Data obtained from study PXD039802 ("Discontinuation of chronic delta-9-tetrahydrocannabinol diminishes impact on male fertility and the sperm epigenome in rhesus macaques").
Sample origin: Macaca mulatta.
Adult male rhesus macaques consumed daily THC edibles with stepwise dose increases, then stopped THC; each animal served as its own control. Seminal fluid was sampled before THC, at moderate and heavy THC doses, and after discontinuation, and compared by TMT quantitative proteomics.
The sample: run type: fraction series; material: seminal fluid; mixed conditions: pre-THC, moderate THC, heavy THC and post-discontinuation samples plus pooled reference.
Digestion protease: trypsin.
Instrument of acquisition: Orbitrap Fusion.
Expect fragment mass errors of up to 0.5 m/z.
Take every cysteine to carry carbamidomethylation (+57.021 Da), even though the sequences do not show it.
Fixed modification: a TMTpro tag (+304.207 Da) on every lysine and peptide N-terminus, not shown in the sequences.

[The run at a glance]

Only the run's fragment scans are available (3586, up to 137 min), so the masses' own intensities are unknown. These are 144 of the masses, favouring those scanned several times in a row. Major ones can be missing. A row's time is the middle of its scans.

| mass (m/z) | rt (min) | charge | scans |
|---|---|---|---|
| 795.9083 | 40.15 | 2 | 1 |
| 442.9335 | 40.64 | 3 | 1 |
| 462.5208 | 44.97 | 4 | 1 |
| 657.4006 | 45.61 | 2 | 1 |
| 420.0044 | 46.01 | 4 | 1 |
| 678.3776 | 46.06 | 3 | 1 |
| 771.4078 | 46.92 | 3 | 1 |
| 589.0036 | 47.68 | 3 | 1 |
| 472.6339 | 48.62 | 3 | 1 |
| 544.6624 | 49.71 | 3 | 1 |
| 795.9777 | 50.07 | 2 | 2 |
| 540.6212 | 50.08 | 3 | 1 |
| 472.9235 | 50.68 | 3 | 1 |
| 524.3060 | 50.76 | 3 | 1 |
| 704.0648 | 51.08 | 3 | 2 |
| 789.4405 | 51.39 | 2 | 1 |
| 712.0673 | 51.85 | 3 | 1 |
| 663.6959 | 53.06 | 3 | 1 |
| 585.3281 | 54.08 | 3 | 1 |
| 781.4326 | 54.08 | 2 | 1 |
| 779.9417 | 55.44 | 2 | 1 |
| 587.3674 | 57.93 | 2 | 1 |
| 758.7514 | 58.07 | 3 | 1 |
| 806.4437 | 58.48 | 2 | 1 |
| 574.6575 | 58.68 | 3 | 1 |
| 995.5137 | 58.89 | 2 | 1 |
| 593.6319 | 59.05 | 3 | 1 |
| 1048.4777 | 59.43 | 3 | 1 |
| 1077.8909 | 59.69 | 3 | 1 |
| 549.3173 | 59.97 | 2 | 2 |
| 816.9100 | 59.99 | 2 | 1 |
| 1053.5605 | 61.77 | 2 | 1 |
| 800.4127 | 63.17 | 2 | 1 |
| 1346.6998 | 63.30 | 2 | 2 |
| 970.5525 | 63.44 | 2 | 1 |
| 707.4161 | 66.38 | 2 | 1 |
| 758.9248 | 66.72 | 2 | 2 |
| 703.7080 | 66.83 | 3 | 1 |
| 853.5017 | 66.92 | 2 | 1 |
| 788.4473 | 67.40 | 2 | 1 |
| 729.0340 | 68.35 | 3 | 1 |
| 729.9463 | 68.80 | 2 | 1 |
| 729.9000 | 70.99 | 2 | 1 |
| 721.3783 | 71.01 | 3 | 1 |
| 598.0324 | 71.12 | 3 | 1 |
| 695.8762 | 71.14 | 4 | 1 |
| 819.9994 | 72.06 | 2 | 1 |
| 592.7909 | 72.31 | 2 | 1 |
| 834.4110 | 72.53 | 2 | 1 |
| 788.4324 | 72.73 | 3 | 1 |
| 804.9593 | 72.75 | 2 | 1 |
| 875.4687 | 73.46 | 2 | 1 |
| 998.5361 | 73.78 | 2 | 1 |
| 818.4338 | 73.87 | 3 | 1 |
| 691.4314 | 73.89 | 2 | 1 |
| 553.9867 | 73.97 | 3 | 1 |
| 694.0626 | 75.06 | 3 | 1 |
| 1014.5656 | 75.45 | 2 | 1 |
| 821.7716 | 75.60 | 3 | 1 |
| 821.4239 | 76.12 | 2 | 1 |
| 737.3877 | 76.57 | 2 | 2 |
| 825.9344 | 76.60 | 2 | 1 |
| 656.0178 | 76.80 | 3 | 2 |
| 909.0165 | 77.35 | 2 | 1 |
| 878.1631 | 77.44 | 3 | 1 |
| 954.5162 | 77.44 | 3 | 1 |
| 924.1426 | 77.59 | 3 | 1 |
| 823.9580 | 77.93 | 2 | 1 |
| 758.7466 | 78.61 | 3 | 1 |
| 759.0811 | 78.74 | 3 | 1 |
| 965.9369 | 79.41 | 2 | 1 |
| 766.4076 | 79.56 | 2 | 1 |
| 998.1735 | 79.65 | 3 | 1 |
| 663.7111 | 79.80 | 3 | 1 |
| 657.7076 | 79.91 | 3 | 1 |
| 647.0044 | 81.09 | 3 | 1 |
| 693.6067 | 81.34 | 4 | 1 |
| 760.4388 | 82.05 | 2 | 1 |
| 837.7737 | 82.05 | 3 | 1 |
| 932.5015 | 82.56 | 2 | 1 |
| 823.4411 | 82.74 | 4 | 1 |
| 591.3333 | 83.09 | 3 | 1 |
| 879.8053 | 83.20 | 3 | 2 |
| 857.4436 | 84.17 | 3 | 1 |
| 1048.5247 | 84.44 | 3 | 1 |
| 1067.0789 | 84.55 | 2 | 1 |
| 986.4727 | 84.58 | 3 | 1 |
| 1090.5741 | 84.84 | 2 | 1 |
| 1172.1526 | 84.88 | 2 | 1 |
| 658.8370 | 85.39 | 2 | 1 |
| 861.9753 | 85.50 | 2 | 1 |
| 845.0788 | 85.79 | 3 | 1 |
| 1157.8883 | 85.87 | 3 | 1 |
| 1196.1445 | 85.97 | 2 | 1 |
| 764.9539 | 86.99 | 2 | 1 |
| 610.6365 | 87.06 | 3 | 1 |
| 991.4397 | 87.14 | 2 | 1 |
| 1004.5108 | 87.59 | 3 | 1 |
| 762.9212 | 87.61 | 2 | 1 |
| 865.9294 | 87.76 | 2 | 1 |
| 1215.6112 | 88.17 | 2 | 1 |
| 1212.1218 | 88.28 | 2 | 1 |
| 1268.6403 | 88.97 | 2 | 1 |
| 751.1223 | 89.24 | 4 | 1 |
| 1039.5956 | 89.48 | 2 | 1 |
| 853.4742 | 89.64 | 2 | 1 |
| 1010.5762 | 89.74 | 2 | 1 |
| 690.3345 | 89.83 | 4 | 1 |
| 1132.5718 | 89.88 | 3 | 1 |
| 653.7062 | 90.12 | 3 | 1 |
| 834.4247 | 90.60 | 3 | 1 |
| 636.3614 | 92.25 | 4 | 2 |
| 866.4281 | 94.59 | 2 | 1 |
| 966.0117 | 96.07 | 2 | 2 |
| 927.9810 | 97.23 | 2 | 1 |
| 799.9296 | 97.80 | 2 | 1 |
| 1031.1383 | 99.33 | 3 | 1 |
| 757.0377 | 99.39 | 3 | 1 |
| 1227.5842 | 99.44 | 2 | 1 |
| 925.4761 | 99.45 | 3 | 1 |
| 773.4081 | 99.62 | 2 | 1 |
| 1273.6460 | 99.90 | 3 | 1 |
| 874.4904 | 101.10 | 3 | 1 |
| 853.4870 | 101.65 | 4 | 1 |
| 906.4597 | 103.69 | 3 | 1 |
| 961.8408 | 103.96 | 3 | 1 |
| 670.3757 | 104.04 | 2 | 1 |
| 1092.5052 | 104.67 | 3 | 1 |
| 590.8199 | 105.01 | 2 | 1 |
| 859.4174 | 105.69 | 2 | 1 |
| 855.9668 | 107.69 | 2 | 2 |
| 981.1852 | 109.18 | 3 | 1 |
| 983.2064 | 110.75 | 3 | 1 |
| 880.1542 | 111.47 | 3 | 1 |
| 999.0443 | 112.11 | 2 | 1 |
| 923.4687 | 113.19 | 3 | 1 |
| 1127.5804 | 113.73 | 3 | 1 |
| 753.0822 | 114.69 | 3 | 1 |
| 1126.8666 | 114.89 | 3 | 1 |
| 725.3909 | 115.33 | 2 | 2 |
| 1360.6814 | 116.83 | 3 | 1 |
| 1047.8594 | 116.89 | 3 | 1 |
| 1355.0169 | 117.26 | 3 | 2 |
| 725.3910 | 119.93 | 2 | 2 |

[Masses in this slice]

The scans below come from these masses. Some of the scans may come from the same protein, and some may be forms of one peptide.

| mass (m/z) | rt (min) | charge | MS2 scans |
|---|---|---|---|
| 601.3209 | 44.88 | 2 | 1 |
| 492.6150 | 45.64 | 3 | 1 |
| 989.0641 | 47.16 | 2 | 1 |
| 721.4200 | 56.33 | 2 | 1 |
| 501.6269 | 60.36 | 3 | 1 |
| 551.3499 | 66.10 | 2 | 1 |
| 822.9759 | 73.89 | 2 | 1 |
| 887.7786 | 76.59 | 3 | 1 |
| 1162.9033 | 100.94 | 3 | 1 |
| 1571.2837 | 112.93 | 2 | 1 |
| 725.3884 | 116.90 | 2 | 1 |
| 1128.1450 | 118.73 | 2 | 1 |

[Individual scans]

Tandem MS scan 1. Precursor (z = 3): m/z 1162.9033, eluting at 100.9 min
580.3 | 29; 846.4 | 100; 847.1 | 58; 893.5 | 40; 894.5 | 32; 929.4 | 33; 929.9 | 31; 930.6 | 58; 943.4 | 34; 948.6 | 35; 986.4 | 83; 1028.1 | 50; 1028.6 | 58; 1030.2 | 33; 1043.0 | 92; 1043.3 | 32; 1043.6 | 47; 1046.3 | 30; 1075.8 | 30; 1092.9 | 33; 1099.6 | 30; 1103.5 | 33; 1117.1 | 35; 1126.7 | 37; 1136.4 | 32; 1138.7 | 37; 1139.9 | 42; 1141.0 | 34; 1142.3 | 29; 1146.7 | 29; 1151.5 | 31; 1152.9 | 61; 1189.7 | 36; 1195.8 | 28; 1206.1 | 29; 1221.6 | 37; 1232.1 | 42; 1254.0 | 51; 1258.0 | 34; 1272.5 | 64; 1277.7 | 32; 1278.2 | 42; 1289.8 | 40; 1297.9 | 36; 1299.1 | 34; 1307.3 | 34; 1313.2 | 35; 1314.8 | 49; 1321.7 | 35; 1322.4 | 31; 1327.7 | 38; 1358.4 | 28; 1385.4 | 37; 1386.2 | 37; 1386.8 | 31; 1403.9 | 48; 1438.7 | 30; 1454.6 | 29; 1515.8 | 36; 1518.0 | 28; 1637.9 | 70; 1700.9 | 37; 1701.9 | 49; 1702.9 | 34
Ion assignments: 1289.8 = y8, 1515.8 = y10, 1028.1 = y25+++, 929.9 = b15++, 986.4 = b16++, 1043.0 = b17++, 1099.6 = b18++, 1221.6 = b20++, 1278.2 = b21++, 1321.7 = b22++, 1438.7 = b24++
Hits:
1. TTGSEASSGMTHEN[+0.9840]YIILEDLSFSCK | 75%
Protein: Anosmin-1 (ANOS1, F7E9U7), if the peptide is right

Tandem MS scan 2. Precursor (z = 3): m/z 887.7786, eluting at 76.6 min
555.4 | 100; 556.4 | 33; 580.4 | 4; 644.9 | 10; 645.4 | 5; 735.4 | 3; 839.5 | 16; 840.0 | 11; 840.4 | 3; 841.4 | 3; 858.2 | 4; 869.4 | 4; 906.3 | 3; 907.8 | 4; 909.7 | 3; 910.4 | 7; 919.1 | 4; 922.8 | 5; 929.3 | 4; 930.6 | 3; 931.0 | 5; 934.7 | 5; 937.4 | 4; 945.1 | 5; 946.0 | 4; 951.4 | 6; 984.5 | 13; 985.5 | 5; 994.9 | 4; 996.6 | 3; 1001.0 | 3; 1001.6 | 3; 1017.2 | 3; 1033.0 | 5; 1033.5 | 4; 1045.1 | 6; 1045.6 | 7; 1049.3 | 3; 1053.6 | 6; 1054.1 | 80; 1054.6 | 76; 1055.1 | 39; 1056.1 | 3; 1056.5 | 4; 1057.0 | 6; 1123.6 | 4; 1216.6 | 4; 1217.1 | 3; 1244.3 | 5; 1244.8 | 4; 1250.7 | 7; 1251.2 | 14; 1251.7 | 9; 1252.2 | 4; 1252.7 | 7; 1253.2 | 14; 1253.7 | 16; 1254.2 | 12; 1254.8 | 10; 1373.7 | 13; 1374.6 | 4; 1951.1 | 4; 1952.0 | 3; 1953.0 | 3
Ion assignments: 555.4 = y5, 580.4 = y8++, 644.9 = y9++, 839.5 = y12++, 1033.5 = y15++, 869.4 = b5, 984.5 = b6, 1373.7 = b9, 996.6 = b12++, 1054.1 = b13++, 1244.3 = b17++, 556.4 = y5 13C, 985.5 = b6 13C, 1374.6 = b9 13C
Hits:
1. GSFSWDNCDEGKDPAVIR | 90%
Protein: Ganglioside GM2 activator (GM2A, F6WMW1)

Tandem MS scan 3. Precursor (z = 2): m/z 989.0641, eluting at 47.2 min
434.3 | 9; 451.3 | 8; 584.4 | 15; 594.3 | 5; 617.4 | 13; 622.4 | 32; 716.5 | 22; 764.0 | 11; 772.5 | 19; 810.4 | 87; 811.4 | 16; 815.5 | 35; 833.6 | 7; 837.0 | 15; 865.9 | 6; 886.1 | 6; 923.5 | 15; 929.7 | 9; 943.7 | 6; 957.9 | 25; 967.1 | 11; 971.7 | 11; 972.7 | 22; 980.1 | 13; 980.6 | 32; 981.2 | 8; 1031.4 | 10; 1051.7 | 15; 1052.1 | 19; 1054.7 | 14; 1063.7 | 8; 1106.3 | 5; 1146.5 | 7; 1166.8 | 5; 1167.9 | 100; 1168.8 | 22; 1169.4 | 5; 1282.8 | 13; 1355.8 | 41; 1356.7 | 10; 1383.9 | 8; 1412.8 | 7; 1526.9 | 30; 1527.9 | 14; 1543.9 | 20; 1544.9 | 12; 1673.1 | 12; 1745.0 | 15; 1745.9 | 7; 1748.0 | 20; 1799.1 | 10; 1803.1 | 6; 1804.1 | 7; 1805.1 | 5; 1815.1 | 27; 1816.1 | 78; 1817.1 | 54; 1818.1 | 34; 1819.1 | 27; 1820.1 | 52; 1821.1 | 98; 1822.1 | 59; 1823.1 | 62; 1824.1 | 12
Ion assignments: 451.3 = y1, 622.4 = y3, 1054.7 = y4, 1167.9 = y5, 584.4 = y5++, 1282.8 = y6, 1383.9 = y7, 1543.9 = y8, 772.5 = y8++, 434.3 = b1, 594.3 = b2, 810.4 = b4, 923.5 = b5, 1355.8 = b6, 1412.8 = b7, 1526.9 = b8, 980.1 = prec-H2O++, 811.4 = b4 13C, 1168.8 = y5 13C, 1356.7 = b6 13C, 1527.9 = b8 13C, 1544.9 = y8 13C
Hits:
1. ECTDLKGNK | 99%
Protein: Beta-microseminoprotein (MSMB, P25142)

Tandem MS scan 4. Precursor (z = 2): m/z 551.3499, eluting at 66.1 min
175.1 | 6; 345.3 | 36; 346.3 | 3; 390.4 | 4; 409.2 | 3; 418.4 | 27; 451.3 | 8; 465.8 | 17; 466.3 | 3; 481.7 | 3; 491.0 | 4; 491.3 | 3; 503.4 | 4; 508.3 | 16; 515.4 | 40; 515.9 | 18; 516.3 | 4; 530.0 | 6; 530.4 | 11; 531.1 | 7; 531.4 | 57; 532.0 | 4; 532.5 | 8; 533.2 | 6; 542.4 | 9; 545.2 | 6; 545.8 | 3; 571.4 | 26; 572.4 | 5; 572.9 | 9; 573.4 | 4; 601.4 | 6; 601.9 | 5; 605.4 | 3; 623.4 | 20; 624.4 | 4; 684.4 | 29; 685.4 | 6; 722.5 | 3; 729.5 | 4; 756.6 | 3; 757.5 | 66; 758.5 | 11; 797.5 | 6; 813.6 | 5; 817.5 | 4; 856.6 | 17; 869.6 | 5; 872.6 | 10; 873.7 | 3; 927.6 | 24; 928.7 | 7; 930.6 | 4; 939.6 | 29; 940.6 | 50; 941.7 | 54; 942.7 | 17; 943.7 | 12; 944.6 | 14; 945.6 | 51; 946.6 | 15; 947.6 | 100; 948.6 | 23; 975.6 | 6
Ion assignments: 175.1 = y1, 345.3 = y3, 571.4 = y5, 684.4 = y6, 418.4 = b1, 531.4 = b2, 757.5 = b4, 856.6 = b5, 927.6 = b6, 390.4 = a1, 503.4 = a2, 729.5 = a4, 542.4 = prec-H2O++, 572.4 = y5 13C, 685.4 = y6 13C, 758.5 = b4 13C, 928.7 = b6 13C
Hits:
1. LIPEVAR | 95%
Protein: BPI fold containing family B member 2 (BPIFB2, A0A5F7Z812)

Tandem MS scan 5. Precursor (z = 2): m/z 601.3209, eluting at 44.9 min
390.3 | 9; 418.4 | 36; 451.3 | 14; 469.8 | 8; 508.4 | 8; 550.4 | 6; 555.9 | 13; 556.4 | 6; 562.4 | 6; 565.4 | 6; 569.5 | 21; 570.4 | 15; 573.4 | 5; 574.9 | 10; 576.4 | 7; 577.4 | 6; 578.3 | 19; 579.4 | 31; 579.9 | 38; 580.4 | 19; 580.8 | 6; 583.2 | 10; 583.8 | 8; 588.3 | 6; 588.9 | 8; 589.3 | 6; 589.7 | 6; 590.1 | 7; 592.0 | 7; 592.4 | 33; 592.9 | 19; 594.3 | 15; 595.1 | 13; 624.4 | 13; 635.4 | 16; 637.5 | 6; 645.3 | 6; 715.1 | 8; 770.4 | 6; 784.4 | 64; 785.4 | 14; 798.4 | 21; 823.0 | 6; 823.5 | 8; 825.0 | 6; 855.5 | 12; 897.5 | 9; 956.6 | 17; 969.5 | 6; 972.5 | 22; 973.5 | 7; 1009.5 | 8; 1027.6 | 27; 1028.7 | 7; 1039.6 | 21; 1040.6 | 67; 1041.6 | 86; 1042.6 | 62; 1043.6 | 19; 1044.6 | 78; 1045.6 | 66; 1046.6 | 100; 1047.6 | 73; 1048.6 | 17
Ion assignments: 624.4 = y6, 784.4 = y7, 418.4 = b1, 578.3 = b2, 635.4 = b3, 798.4 = b4, 855.5 = b5, 956.6 = b6, 1027.6 = b7, 1009.5 = b7-H2O, 390.3 = a1, 550.4 = a2, 770.4 = a4, 592.4 = prec-H2O++, 785.4 = y7 13C, 1028.7 = b7 13C
Hits:
1. ICGYGTAR | 99%
Protein: Beta-defensin (LOC693962, F6QUI7)

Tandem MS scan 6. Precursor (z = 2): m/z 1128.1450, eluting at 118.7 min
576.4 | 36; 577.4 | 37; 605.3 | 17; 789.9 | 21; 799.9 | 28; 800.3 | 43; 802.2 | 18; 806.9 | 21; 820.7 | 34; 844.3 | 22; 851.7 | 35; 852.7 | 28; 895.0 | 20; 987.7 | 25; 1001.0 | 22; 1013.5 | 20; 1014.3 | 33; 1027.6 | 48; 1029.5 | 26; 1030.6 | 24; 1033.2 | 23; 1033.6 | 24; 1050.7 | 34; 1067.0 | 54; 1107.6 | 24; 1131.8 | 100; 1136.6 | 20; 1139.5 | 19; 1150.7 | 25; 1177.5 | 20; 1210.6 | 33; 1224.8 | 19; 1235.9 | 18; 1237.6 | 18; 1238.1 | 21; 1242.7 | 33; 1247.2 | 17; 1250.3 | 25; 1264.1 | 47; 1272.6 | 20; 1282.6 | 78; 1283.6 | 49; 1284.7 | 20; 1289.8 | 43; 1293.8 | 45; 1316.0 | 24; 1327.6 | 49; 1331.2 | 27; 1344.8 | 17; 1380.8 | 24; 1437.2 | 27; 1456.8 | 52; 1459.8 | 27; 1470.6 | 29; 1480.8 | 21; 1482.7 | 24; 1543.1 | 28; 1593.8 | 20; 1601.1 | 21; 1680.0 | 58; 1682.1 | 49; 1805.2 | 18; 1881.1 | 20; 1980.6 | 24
Ion assignments: 1013.5 = y9, 1680.0 = y15, 576.4 = b3, 1242.7 = b9, 1224.8 = b9-H2O
Hits:
1. AAEPLELTLPVELLADTR | 55%
2. RILLGRPGRGEGAGAEWR | 5%
Protein: BPI fold containing family B member 2 (BPIFB2, A0A5F7Z812), if the peptide is right

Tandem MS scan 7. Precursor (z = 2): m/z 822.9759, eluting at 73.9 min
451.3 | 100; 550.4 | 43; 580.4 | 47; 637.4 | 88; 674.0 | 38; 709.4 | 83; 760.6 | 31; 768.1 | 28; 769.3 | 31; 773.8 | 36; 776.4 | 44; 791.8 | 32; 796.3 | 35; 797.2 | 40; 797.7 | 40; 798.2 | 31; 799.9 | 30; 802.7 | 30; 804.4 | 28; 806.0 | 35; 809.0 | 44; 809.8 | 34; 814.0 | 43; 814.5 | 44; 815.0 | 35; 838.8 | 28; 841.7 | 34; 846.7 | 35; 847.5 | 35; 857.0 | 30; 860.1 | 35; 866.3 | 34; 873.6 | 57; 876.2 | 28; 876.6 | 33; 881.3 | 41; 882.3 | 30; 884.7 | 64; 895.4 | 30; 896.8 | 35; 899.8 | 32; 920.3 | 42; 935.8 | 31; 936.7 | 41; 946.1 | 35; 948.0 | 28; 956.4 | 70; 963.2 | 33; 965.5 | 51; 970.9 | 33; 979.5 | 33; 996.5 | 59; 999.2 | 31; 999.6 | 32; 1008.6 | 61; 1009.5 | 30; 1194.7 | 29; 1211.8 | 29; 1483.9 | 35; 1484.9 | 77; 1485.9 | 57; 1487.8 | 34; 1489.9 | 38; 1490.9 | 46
Ion assignments: 451.3 = y1, 550.4 = y2, 637.4 = y3, 936.7 = y6, 1211.8 = y8, 709.4 = b3, 1008.6 = b6, 804.4 = b4-H2O, 1194.7 = b8 or y8-NH3, 814.0 = prec-H2O++, 1009.5 = b6 13C
Hits:
1. EFQLGESVK | 55%
Protein: G protein subunit alpha 13 (GNA13, A0A5K1UH10), if the peptide is right

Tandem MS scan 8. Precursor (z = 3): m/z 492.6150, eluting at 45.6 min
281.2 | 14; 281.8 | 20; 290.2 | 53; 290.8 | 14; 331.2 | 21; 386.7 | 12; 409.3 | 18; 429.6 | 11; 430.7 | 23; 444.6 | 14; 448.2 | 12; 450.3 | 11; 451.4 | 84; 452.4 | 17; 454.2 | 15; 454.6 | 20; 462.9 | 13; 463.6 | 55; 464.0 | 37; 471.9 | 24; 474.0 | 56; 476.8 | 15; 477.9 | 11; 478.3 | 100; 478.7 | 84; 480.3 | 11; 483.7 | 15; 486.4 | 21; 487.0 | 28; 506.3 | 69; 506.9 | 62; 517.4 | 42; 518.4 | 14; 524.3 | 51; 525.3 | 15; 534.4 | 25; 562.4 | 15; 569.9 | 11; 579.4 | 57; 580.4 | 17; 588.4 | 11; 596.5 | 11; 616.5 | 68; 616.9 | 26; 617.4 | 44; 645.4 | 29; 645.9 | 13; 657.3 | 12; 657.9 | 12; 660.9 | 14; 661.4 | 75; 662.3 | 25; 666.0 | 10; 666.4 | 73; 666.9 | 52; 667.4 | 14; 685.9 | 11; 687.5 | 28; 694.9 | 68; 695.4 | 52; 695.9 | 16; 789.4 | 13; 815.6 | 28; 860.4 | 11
Ion assignments: 409.3 = y3, 524.3 = y4, 661.4 = y5, 331.2 = y5++, 789.4 = y6, 860.4 = y7, 430.7 = y7++, 480.3 = y8++, 517.4 = b2, 616.5 = b3, 687.5 = b4, 815.6 = b5, 476.8 = b6++, 534.4 = b7++, 569.9 = b8++, 487.0 = prec-H2O+++, 518.4 = b2 13C, 525.3 = y4 13C, 662.3 = y5 13C
Hits:
1. VLVAQHDAYR | 99%
Protein: Electron transfer flavoprotein subunit alpha (ETFA, F7GP40)

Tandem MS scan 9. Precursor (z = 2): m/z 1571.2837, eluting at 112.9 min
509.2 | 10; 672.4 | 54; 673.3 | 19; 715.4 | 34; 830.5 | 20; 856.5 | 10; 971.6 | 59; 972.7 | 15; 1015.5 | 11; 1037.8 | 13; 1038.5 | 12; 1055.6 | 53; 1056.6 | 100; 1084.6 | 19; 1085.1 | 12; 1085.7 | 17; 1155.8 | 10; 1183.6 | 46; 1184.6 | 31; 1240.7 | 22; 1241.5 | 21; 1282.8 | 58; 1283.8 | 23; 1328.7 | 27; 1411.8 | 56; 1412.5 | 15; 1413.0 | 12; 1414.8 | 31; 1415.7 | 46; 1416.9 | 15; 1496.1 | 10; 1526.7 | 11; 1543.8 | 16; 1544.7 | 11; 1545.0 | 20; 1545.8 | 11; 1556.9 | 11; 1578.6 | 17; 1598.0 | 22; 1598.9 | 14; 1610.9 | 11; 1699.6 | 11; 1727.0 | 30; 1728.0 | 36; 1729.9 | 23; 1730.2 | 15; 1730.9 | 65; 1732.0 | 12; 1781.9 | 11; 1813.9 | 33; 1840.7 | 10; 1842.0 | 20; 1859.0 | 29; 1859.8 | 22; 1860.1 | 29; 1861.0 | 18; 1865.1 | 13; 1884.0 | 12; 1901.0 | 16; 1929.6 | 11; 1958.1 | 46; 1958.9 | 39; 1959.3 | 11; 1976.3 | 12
Ion assignments: 715.4 = y3, 830.5 = y4, 1056.6 = y6, 1328.7 = y9, 1415.7 = y10, 1730.9 = y12, 509.2 = b2, 672.4 = b3, 856.5 = b5, 971.6 = b6, 1084.6 = b7, 1183.6 = b8, 1282.8 = b9, 1411.8 = b10, 1598.0 = b11, 1727.0 = b12, 1813.9 = b13, 1901.0 = b14, 1958.1 = b15, 1842.0 = y13-H2O, 1155.8 = a8, 673.3 = b3 13C, 972.7 = b6 13C, 1283.8 = b9 13C, 1416.9 = y10 13C, 1598.9 = b11 13C, 1728.0 = b12 13C, 1732.0 = y12 13C
Hits:
1. GFYPSDIVVEWESSGQPEN[+0.9840]TYK | 90%
2. GFYPSDIVVEWESSGQ[+0.9840]PENTYK | 5%
Protein: IGHG1*03 (IGHG1, A0AA48P936)

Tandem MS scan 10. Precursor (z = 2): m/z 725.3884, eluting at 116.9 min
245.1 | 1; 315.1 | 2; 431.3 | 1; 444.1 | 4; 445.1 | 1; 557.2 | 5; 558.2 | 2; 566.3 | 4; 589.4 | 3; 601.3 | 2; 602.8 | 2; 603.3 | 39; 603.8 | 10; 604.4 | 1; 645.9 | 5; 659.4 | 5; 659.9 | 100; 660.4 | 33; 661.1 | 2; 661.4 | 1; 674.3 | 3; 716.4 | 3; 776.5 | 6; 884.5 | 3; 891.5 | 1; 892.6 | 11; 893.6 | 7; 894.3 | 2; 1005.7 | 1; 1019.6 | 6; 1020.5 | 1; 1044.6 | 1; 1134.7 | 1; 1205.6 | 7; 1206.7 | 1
Ion assignments: 431.3 = y3, 674.3 = y5, 884.5 = y7, 566.3 = b2, 776.5 = b4, 891.5 = b5, 1019.6 = b6, 1205.6 = b7, 716.4 = prec-H2O++, 1020.5 = b6 13C, 1206.7 = b7 13C
Hits:
1. TCPIDQWIL | 90%
Protein: Beta-microseminoprotein (MSMB, P25142)

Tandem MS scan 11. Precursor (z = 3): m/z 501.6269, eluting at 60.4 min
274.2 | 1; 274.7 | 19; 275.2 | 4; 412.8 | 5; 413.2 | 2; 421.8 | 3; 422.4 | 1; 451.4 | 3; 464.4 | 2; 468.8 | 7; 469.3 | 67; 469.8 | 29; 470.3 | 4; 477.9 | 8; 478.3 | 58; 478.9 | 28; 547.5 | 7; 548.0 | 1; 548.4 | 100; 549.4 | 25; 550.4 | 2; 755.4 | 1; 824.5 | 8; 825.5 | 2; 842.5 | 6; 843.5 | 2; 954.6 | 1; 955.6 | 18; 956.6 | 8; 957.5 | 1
Ion assignments: 451.4 = y1, 548.4 = y2, 274.7 = y2++, 755.4 = b4, 842.5 = b5, 421.8 = b5++, 955.6 = b6, 478.3 = b6++, 824.5 = b5-H2O, 412.8 = b5-H2O++, 469.3 = b6-H2O++, 549.4 = y2 13C, 825.5 = b5-H2O 13C, 843.5 = b5 13C, 956.6 = b6 13C
Hits:
1. EGTYSLPK | 98%
Protein: Ganglioside GM2 activator (GM2A, F6WMW1)

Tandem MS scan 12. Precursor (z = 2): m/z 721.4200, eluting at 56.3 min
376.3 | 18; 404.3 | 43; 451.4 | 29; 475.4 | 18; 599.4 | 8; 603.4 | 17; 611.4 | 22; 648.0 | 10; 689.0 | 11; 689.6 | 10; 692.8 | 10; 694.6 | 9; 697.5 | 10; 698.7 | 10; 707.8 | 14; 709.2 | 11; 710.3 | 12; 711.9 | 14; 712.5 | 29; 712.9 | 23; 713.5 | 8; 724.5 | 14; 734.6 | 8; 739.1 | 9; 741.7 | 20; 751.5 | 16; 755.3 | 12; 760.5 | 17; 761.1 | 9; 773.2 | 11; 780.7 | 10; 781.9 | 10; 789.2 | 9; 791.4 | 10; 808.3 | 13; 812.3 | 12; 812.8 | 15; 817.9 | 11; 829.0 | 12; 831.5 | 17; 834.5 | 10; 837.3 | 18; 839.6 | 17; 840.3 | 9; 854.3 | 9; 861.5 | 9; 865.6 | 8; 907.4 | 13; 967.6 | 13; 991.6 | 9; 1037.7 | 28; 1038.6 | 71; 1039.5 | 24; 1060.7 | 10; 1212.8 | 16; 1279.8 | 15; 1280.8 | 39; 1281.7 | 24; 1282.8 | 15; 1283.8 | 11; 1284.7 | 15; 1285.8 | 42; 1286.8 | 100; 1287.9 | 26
Ion assignments: 451.4 = y1, 611.4 = y2, 724.5 = y3, 839.6 = y4, 967.6 = y5, 1038.6 = y6, 404.3 = b1, 475.4 = b2, 603.4 = b3, 831.5 = b5, 991.6 = b6, 376.3 = a1, 712.5 = prec-H2O++, 1039.5 = y6 13C
Hits:
1. VAQDLCK | 99%
Protein: Electron transfer flavoprotein subunit alpha (ETFA, F7GP40)

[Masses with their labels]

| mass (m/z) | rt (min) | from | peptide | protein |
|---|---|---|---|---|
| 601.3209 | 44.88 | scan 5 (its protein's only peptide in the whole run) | ICGYGTAR | Beta-defensin (F6QUI7) (rests on one peptide) |
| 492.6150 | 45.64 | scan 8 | VLVAQHDAYR | ETFA |
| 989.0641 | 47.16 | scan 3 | ECTDLKGNK | MSMB |
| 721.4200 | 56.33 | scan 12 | VAQDLCK | ETFA |
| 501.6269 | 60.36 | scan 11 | EGTYSLPK | GM2A |
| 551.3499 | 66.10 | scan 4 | LIPEVAR | BPIFB2 |
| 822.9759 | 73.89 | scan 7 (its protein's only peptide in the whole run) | EFQLGESVK (uncertain) | GNA13, if the peptide is right (rests on one peptide) |
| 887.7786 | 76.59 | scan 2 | GSFSWDNCDEGKDPAVIR | GM2A |
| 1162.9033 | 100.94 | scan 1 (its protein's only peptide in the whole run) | TTGSEASSGMTHEN[+0.9840]YIILEDLSFSCK (uncertain) | ANOS1, if the peptide is right (rests on one peptide) |
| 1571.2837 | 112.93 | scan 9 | GFYPSDIVVEWESSGQPEN[+0.9840]TYK (site uncertain) | IGHG1 |
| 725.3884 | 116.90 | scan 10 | TCPIDQWIL | MSMB |
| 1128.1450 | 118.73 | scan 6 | AAEPLELTLPVELLADTR (uncertain) | BPIFB2, if the peptide is right |

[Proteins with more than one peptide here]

- Scans 2 and 11: 2 peptides of Ganglioside GM2 activator (GM2A, F6WMW1). These scans cover residues 66-83 and 176-183 of its 227 residues.
- Scans 3 and 10: 2 peptides of Beta-microseminoprotein (MSMB, P25142). These scans cover residues 37-45 and 106-114 of its 114 residues.
- Scans 8 and 12: 2 peptides of Electron transfer flavoprotein subunit alpha (ETFA, F7GP40). These scans cover residues 76-82 and 89-98 of its 346 residues.